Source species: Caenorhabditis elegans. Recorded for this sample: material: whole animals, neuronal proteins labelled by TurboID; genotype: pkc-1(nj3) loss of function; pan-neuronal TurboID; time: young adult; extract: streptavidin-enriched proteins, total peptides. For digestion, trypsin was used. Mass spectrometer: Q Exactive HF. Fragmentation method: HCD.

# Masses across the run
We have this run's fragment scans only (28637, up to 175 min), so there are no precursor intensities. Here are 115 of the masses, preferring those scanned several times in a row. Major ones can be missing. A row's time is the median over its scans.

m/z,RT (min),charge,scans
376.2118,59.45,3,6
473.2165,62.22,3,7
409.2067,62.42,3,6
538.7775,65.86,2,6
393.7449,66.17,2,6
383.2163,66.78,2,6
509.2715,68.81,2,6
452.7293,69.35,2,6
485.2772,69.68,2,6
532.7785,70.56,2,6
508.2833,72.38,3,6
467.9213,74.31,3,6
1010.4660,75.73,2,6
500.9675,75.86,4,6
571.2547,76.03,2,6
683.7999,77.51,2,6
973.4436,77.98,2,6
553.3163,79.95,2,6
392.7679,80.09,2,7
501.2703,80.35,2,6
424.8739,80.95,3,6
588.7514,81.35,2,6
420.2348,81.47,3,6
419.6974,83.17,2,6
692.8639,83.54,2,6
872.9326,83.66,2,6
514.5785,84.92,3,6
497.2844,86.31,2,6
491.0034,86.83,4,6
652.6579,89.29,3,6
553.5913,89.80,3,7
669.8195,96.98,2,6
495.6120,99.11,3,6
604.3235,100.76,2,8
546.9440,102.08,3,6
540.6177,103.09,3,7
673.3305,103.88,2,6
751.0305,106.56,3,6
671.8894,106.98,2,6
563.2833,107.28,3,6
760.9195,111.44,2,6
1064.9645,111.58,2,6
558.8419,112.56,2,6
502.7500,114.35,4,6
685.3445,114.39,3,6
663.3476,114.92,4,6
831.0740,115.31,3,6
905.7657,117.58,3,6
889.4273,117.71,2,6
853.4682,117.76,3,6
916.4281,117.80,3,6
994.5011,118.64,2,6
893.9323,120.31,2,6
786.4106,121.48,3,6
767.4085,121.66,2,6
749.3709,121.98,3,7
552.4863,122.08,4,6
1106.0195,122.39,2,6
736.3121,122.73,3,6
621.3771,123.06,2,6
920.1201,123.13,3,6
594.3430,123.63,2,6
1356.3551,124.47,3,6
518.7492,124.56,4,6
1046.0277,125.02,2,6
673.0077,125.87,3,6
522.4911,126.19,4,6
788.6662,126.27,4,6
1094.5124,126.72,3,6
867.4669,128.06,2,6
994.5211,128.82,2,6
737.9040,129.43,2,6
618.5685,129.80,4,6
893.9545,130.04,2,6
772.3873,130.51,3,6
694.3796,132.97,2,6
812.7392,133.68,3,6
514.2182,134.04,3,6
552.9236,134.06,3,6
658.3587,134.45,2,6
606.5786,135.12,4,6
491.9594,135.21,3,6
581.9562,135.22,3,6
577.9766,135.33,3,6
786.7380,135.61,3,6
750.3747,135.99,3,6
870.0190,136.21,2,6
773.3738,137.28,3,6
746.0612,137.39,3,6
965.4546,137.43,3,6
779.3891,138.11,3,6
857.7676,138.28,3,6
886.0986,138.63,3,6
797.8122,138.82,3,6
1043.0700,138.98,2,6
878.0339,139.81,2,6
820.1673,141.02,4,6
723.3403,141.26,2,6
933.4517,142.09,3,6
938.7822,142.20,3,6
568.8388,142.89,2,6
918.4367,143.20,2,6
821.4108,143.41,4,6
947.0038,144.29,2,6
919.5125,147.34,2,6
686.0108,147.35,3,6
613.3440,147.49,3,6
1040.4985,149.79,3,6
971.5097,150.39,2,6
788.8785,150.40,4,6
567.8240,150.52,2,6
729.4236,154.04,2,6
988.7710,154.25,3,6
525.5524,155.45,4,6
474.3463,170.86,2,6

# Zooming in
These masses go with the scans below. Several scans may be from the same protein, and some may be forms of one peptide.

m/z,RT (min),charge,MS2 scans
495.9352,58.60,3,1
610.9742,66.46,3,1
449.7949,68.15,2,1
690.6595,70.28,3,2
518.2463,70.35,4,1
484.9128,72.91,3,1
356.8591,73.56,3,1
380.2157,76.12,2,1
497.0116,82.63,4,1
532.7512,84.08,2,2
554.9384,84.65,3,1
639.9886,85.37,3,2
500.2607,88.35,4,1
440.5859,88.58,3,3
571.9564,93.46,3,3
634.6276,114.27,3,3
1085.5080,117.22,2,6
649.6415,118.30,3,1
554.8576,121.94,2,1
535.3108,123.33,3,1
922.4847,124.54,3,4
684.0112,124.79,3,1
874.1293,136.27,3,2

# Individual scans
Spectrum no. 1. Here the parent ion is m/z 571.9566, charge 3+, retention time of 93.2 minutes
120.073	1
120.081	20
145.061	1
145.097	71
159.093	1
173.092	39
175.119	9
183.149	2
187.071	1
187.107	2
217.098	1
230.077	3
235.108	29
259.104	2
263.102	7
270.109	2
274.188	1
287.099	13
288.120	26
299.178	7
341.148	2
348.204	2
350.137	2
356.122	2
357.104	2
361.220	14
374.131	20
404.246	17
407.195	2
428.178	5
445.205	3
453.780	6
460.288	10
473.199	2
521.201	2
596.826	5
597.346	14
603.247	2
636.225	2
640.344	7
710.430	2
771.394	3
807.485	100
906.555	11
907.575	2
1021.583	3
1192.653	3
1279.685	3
Annotated peaks: 175.119 y1, 274.188 y2, 361.220 y3, 460.288 y4, 597.346 y5, 299.178 y5++, 710.430 y6, 807.485 y7, 404.246 y7++, 906.555 y8, 453.780 y8++, 1021.583 y9, 1192.653 y11, 596.826 y11++, 1279.685 y12, 640.344 y12++, 771.394 y14++, 173.092 b2, 288.120 b3, 270.109 b3-H2O, 145.097 a2, 145.061 internal-SG, 187.071 internal-AD, 187.107 internal-VS, 217.098 internal-FS-H2O, 230.077 internal-ND, 235.108 internal-FS, 259.104 internal-SGN, 263.102 internal-DF, 287.099 internal-GND, 348.204 internal-PLH, 350.137 internal-DFS, 374.131 internal-SGND, 120.081 imm. F
Rank 1: TADFSGNDVPLHVSVR, confident
Protein: 32 kDa beta-galactoside-binding lectin (lec-1, P36573)

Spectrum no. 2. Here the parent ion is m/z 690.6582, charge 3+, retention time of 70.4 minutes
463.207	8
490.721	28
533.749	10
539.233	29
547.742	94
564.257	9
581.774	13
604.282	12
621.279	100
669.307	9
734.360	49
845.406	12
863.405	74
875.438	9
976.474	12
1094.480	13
Annotated peaks: 463.207 y4, 564.257 y5, 621.279 y6, 734.360 y7, 863.405 y8, 490.721 b9++, 1094.480 b10, 547.742 b10++, 604.282 b11++, 845.406 y8-H2O, 539.233 b10-NH3++
Rank 1: TGVHHYNGNNIELGTAC[Carbamidomethyl]GR, probable
Protein: Large ribosomal subunit protein eL30 (rpl-30, Q9XWS4)

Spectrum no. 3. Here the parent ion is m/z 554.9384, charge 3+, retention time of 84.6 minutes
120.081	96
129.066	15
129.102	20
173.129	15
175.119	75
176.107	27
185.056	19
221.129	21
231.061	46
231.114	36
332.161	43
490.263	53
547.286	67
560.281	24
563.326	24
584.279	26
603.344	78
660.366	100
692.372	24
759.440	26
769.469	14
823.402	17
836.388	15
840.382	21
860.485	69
Annotated peaks: 175.119 y1, 563.326 y4, 692.372 y5, 823.402 y6, 584.279 b5, 840.382 b7, 120.081 imm. F
Rank 1: RPTNDQQMEQFIR, probable
Protein: Arf-GAP domain-containing protein (smap-1, O18181)

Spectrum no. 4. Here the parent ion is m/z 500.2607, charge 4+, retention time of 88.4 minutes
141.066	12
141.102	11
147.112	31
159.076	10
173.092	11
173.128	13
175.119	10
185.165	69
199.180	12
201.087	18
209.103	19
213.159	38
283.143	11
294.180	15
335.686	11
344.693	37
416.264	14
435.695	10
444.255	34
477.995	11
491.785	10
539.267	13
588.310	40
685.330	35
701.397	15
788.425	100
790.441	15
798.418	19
Annotated peaks: 147.112 y1, 294.180 y2, 344.693 y5++, 209.103 b2, 435.695 b7++, 335.686 y5-H2O++
Rank 1: AHDDRFQIIVDHKEFK, probable
Protein: 32 kDa beta-galactoside-binding lectin (lec-1, P36573)
Probably co-isolated: VLSIGDGIAR/2 at m/z 500.79, with 175.119 y1, 213.159 b2, 416.264 y4, 588.310 y6, 701.397 y7, 788.425 y8

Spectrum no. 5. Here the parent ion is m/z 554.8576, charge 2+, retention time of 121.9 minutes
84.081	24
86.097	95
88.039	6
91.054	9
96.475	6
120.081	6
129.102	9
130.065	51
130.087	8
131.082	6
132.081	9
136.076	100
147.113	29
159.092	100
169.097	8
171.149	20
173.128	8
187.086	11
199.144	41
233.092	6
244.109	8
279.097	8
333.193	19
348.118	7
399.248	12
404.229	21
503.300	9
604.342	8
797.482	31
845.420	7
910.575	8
Annotated peaks: 797.482 y7, 399.248 y7++, 910.575 y8, 199.144 b2, 171.149 a2, 86.097 imm. L/I
Rank 1: VVLPELAVLR, possible
Protein: 1-phosphatidylinositol 4,5-bisphosphate phosphodiesterase beta egl-8 (egl-8, G5EBH0), if the peptide is right

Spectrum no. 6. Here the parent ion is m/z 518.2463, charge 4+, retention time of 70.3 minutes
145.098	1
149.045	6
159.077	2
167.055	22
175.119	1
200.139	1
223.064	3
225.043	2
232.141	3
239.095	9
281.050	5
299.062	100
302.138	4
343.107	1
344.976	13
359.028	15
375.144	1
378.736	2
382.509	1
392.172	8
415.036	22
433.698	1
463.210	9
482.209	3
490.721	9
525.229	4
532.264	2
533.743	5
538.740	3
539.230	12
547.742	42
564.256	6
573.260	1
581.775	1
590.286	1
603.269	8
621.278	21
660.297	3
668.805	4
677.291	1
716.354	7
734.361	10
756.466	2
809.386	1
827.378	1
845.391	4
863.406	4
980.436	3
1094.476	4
The same neutral mass as scan 2, at another charge and at about the same time. Recurring here: scan 2's b9++, b10, b10++, y4, y5, y6, y7 and y8.
Annotated peaks: 175.119 y1, 232.141 y2, 392.172 y3, 463.210 y4, 564.256 y5, 621.278 y6, 734.361 y7, 863.406 y8, 159.077 b2, 532.264 b5, 433.698 b8++, 980.436 b9, 490.721 b9++, 1094.476 b10, 547.742 b10++, 668.805 b12++, 375.144 y3-NH3, 603.269 y6-H2O, 302.138 y6-H2O++, 716.354 y7-H2O, 845.391 y8-H2O, 482.209 b9-NH3++, 538.740 b10-H2O++, 539.230 b10-NH3++, 660.297 b12-NH3++
Rank 1: TGVHHYNGNNIELGTAC[Carbamidomethyl]GR, confident
Protein: Large ribosomal subunit protein eL30 (rpl-30, Q9XWS4)

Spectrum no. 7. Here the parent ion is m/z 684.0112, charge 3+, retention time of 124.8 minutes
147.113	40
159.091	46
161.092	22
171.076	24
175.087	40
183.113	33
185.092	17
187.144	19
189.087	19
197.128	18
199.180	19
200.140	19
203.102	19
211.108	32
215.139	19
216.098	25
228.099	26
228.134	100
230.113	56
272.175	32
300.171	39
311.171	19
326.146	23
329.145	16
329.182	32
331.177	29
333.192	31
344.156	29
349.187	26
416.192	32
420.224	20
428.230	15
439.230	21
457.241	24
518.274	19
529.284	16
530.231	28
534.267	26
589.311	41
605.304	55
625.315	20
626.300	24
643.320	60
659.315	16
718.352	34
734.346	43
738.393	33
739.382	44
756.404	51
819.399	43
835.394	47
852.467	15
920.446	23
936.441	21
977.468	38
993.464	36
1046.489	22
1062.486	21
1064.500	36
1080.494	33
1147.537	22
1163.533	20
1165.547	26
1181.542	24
Annotated peaks: -
Rank 1: unknown

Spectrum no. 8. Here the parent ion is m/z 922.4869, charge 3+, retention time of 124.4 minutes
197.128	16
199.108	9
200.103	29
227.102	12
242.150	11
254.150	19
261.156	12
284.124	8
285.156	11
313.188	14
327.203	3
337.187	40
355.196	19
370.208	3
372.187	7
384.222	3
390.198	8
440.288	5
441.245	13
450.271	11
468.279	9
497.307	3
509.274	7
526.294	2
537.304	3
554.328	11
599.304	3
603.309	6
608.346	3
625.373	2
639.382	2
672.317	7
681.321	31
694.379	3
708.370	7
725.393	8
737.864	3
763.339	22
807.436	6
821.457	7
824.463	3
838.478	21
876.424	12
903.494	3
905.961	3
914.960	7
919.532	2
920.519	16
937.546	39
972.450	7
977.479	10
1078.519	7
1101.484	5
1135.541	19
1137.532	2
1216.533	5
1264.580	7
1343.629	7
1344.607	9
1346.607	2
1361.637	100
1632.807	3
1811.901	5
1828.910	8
Annotated peaks: 261.156 y2, 390.198 y3, 603.309 y5, 763.339 y6, 876.424 y7, 977.479 y8, 1078.519 y9, 1135.541 y10, 1264.580 y11, 1361.637 y12, 681.321 y12++, 737.864 y13++, 1828.910 y17, 914.960 y17++, 200.103 b2, 313.188 b3, 441.245 b4, 554.328 b5, 725.393 b7, 838.478 b8, 937.546 b9, 372.187 y3-H2O, 1343.629 y12-H2O, 1344.607 y12-NH3, 672.317 y12-H2O++, 905.961 y17-H2O++, 537.304 b5-NH3, 708.370 b7-NH3, 821.457 b8-NH3, 919.532 b9-H2O, 920.519 b9-NH3, 197.128 internal-VP, 199.108 internal-PE-CO, 227.102 internal-PE, 242.150 internal-QI, 254.150 internal-PVG, 284.124 internal-PEG, 285.156 internal-IGN, 327.203 internal-NIV, 355.196 internal-PVGT, 370.208 internal-QIQ, 384.222 internal-GNIV, 468.279 internal-PVGTL, 599.304 internal-PEGTTI
Rank 1: AQIQIGNIVPVGTLPEGTTIC[Carbamidomethyl]NVENK, confident
Protein: Large ribosomal subunit protein uL2 (rpl-8, Q9XVF7)

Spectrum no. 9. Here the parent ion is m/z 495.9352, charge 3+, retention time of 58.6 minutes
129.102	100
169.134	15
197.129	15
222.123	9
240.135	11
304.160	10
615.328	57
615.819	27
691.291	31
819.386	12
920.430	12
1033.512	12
Annotated peaks: 304.160 y2, 691.291 y5, 819.386 y6, 920.430 y7, 1033.512 y8, 615.328 y10++, 240.135 b2-NH3, 169.134 internal-PV-CO, 197.129 internal-PV
Rank 1: KQPVLTKEEEER, confident
Protein: 1-phosphatidylinositol 4,5-bisphosphate phosphodiesterase beta egl-8 (egl-8, G5EBH0)

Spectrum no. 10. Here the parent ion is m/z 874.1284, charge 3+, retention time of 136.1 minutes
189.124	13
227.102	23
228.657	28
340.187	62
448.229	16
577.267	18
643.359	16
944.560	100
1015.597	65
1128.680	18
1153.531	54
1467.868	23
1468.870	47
Annotated peaks: 189.124 y2, 944.560 y8, 1015.597 y9, 1128.680 y10, 1467.868 y13, 1153.531 b11, 577.267 b11++, 448.229 b5-H2O, 227.102 internal-EP, 340.187 internal-PEL, 643.359 internal-PLRFE
Rank 1: GAHTVTTQNNEPELLAPLRFEIVA, possible
Protein: Large ribosomal subunit protein eL21 (rpl-21, P34334), if the peptide is right

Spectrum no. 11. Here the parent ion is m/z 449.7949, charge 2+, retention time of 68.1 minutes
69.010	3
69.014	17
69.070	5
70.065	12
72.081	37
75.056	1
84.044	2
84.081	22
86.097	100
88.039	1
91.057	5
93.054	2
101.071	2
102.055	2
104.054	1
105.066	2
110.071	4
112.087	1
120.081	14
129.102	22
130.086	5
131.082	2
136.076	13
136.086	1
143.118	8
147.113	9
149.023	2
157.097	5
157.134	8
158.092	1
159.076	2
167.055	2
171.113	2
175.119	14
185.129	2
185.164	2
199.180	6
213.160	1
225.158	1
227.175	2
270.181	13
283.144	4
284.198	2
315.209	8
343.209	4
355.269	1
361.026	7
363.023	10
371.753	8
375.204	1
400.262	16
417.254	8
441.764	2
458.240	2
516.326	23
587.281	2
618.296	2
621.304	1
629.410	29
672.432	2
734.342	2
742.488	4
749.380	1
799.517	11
Annotated peaks: 175.119 y1, 417.254 y3, 516.326 y4, 629.410 y5, 315.209 y5++, 742.488 y6, 371.753 y6++, 799.517 y7, 400.262 y7++, 157.097 b2, 270.181 b3, 158.092 y1-NH3, 129.102 a2, 143.118 internal-GI-CO, 171.113 internal-GI, 185.164 internal-IV-CO, 199.180 internal-II-CO, 213.160 internal-IV, 227.175 internal-II, 284.198 internal-GII, 72.081 imm. V, 84.081 imm. K-NH3, 86.097 imm. L/I, 112.087 imm. R-NH3
Rank 1: VGIIVNKR, confident
Protein: Large ribosomal subunit protein eL21 (rpl-21, P34334)

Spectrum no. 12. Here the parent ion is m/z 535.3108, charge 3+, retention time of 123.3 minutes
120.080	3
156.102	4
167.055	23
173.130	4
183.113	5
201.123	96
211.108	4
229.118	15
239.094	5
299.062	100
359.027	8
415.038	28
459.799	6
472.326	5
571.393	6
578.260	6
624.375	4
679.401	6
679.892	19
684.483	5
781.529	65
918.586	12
Annotated peaks: 472.326 y4, 571.393 y5, 684.483 y6, 781.529 y7, 918.586 y8, 459.799 y8++, 624.375 y11++, 229.118 b2, 679.401 y12-H2O++, 679.892 y12-NH3++, 211.108 b2-H2O, 201.123 a2
Rank 1: DLQETVHPLVAILR, confident
Protein: G domain-containing protein (C18B2.5, H2KYV3)

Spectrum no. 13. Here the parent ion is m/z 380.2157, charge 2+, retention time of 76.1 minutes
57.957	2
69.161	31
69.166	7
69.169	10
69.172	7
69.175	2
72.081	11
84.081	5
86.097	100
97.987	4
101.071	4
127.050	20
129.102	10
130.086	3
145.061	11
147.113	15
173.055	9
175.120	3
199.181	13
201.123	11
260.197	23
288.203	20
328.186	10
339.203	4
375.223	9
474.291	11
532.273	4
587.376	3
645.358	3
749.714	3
Annotated peaks: 147.113 y1, 260.197 y2, 375.223 y3, 474.291 y4, 587.376 y5, 173.055 b2, 129.102 y1-H2O, 130.086 y1-NH3, 145.061 a2, 328.186 internal-DLV, 72.081 imm. V, 84.081 imm. K-NH3, 86.097 imm. L/I
Rank 1: GDLVDIK, probable or GDLVDLK, unlikely
Mass alone cannot separate the I and L versions.
Protein: Large ribosomal subunit protein eL21 (rpl-21, P34334)

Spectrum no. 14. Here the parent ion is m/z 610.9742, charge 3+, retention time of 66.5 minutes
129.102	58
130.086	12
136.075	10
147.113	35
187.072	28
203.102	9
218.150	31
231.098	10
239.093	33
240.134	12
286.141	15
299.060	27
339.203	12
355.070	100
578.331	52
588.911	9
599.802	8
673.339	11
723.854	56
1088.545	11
Annotated peaks: 147.113 y1, 218.150 y2, 1088.545 y10, 673.339 y12++, 723.854 y13++, 187.072 b2, 286.141 b3, 129.102 y1-H2O, 130.086 y1-NH3, 599.802 y11-H2O++
Rank 1: EGVVTEQDQGVKEDVAK, probable
Protein: Histidine kinase/HSP90-like ATPase domain-containing protein (hsp-75, Q2L6Y6)

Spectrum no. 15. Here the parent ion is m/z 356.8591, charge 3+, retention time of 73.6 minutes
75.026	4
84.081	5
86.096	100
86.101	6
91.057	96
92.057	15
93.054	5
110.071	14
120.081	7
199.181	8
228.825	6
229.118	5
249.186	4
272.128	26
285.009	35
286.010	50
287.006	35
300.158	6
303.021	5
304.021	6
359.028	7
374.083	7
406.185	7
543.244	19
Annotated peaks: 406.185 y3, 543.244 y4, 272.128 y4++, 199.181 a2, 300.158 internal-LDA, 86.096 imm. L/I, 110.071 imm. H
Rank 1: LLDAIHAC[Carbamidomethyl]R, probable
Protein: GDP-mannose 4,6 dehydratase 1 (bre-1, Q18801) (or a close relative)

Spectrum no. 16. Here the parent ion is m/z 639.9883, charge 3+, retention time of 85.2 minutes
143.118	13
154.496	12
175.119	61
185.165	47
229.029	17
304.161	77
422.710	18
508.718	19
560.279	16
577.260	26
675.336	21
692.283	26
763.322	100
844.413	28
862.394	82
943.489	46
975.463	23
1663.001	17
Annotated peaks: 175.119 y1, 304.161 y2, 577.260 y5, 692.283 y6, 763.322 y7, 862.394 y8, 975.463 y9, 844.413 b9, 422.710 b9++, 943.489 b10
Rank 1: TGKDVSNAAVIVADSADER, probable
Protein: Lipid droplet localized protein (ldp-1, Q9GZE9)

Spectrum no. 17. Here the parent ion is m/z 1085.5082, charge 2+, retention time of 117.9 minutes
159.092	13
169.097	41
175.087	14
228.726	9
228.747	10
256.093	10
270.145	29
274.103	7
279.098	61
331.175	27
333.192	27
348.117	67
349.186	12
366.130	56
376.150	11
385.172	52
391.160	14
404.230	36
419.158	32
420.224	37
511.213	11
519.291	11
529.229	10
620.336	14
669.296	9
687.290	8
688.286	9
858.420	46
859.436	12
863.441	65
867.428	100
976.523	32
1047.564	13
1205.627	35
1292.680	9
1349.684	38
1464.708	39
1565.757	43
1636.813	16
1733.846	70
Annotated peaks: -
Rank 1: unknown

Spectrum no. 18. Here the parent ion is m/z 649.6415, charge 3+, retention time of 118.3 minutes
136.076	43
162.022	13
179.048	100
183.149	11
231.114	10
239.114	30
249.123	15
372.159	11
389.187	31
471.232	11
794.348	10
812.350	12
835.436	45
Annotated peaks: 179.048 y1, 389.187 y3, 239.114 b2, 812.350 b8, 794.348 b8-H2O, 471.232 internal-FSHV, 136.076 imm. Y
Rank 1: THNGESVSYLFSHVPIC[Carbamidomethyl], probable
Protein: ribose-phosphate diphosphokinase (prps-1, Q6AHR3)

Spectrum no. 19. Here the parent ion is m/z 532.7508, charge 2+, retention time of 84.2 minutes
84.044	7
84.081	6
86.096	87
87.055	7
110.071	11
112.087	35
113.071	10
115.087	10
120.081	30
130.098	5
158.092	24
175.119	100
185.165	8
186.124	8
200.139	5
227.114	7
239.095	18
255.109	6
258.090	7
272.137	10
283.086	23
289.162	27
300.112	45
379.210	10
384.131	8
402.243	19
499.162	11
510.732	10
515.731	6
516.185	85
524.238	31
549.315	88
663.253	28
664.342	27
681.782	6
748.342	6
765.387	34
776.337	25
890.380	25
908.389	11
Annotated peaks: 175.119 y1, 289.162 y2, 402.243 y3, 549.315 y4, 664.342 y5, 765.387 y6, 300.112 b2, 516.185 b4, 663.253 b5, 776.337 b6, 890.380 b7, 158.092 y1-NH3, 272.137 y2-NH3, 283.086 b2-NH3, 384.131 b3-NH3, 499.162 b4-NH3, 748.342 a6, 524.238 prec-NH3++, 86.096 imm. L/I, 87.055 imm. N, 112.087 imm. R-NH3, 120.081 imm. F
Rank 1: C[Pyro-carbamidomethyl]RTDFLNR, likely
Protein: Large ribosomal subunit protein eL21 (rpl-21, P34334), if the peptide is right

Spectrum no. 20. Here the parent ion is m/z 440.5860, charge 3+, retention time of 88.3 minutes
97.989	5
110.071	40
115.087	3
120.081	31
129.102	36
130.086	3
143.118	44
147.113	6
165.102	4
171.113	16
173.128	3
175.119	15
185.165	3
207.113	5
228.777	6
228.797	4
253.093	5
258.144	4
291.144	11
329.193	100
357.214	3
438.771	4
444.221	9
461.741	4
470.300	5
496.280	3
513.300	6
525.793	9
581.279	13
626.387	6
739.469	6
Annotated peaks: 175.119 y1, 329.193 y3, 165.102 y3++, 444.221 y4, 581.279 y5, 291.144 y5++, 461.741 y8++, 525.793 y9++, 171.113 b2, 513.300 b5, 626.387 b6, 739.469 b7, 438.771 b8++, 496.280 b9++, 143.118 a2, 253.093 internal-HD, 357.214 internal-KDI, 470.300 internal-KDII, 110.071 imm. H
Rank 1: GLVKDIIHDPGR, confident
Protein: Large ribosomal subunit protein uL2 (rpl-8, Q9XVF7)

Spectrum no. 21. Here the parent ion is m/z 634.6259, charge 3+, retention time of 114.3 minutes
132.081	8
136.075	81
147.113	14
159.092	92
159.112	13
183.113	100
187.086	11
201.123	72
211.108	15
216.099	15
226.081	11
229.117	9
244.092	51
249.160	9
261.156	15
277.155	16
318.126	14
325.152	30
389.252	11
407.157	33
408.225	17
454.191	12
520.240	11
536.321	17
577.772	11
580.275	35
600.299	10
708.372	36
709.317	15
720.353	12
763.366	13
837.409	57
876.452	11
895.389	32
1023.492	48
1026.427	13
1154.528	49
Annotated peaks: -
Rank 1: no reliable match
A peptide near this m/z would explain some peaks: EVNEYLMWEGDFGGKK/3 at m/z 634.63, with 147.113 y1, 229.117 b2, 389.252 y4, 536.321 y5, 708.372 y7, 837.409 y8, 1023.492 y9, 1154.528 y10

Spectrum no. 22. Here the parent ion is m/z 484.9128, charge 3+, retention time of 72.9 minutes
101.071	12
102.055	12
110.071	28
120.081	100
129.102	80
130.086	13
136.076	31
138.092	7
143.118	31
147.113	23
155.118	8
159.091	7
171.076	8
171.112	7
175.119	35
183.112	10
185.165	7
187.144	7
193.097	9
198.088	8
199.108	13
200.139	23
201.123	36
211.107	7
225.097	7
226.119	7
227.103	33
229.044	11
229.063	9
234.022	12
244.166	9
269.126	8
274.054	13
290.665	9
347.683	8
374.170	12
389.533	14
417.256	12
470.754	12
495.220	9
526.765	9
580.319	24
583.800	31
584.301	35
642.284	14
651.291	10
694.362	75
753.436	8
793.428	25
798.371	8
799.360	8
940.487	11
Annotated peaks: 175.119 y1, 417.256 y3, 580.319 y4, 290.665 y4++, 694.362 y5, 347.683 y5++, 793.428 y6, 940.487 y7, 470.754 y7++, 583.800 y9++, 389.533 y9+++, 526.765 y8-NH3++, 198.088 b2-H2O, 269.126 b3-H2O, 495.220 b5-H2O, 642.284 b6-H2O, 101.071 a1, 199.108 internal-PE-CO, 227.103 internal-PE, 374.170 internal-PEF, 102.055 imm. E, 120.081 imm. F, 136.076 imm. Y, 584.301 y9++ isotope
Rank 1: QSAPEFVNYNKR, confident
Protein: 1-phosphatidylinositol 4,5-bisphosphate phosphodiesterase beta egl-8 (egl-8, G5EBH0)

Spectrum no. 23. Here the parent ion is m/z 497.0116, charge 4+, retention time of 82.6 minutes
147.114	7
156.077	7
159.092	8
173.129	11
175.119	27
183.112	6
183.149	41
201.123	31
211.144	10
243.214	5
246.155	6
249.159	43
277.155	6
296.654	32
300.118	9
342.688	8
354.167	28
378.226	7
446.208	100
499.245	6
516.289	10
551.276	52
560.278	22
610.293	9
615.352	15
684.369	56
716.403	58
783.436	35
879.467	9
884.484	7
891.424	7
Annotated peaks: 175.119 y1, 296.654 y4++, 354.167 y5++, 446.208 y7++, 551.276 y9++, 684.369 b6, 342.688 b6++, 783.436 b7, 884.484 b8, 173.129 internal-VT-CO, 183.112 internal-VT-H2O, 183.149 internal-PI-CO, 201.123 internal-VT, 211.144 internal-PI, 300.118 internal-PSD
Rank 1: IGRIEDVTPIPSDC[Carbamidomethyl]TRR, probable
Protein: Small ribosomal subunit protein uS11 (rps-14, P48150)

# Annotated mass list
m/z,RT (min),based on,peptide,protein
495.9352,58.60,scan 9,KQPVLTKEEEER,egl-8
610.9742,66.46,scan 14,EGVVTEQDQGVKEDVAK,hsp-75
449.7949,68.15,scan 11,VGIIVNKR,rpl-21
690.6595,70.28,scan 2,TGVHHYNGNNIELGTAC[Carbamidomethyl]GR,rpl-30
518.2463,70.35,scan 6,TGVHHYNGNNIELGTAC[Carbamidomethyl]GR,rpl-30
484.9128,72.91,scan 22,QSAPEFVNYNKR,egl-8
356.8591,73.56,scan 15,LLDAIHAC[Carbamidomethyl]R,bre-1 (or a close relative)
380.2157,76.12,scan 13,GDLVDIK,rpl-21
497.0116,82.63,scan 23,IGRIEDVTPIPSDC[Carbamidomethyl]TRR,rps-14
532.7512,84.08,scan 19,C[Pyro-carbamidomethyl]RTDFLNR (uncertain),"rpl-21, if the peptide is right"
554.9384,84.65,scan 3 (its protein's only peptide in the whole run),RPTNDQQMEQFIR,smap-1 (rests on one peptide)
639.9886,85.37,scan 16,TGKDVSNAAVIVADSADER,ldp-1
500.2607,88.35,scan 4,AHDDRFQIIVDHKEFK,lec-1
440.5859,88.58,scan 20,GLVKDIIHDPGR,rpl-8
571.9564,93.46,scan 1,TADFSGNDVPLHVSVR,lec-1
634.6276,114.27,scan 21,unknown,-
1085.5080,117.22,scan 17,unknown,-
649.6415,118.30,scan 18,THNGESVSYLFSHVPIC[Carbamidomethyl],prps-1
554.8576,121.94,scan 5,VVLPELAVLR (uncertain),"egl-8, if the peptide is right"
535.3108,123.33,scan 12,DLQETVHPLVAILR,C18B2.5
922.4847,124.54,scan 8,AQIQIGNIVPVGTLPEGTTIC[Carbamidomethyl]NVENK,rpl-8
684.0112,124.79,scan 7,unknown,-
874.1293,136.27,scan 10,GAHTVTTQNNEPELLAPLRFEIVA (uncertain),"rpl-21, if the peptide is right"

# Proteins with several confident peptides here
- Scans 1 and 4: 2 peptides of 32 kDa beta-galactoside-binding lectin (lec-1, P36573). These scans cover residues 48-63 and 101-116 of its 279 residues.
- Scans 8 and 20: 2 peptides of Large ribosomal subunit protein uL2 (rpl-8, Q9XVF7). These scans cover residues 43-54 and 94-119 of its 260 residues.
- Scans 9 and 22: 2 peptides of 1-phosphatidylinositol 4,5-bisphosphate phosphodiesterase beta egl-8 (egl-8, G5EBH0). These scans cover residues 729-740 and 799-810 of its 1431 residues. Scan 5 may belong here too.
- Scans 11 and 13: 2 peptides of Large ribosomal subunit protein eL21 (rpl-21, P34334). These scans cover residues 37-43 and 72-79 of its 161 residues. Scans 10 and 19 may belong here too.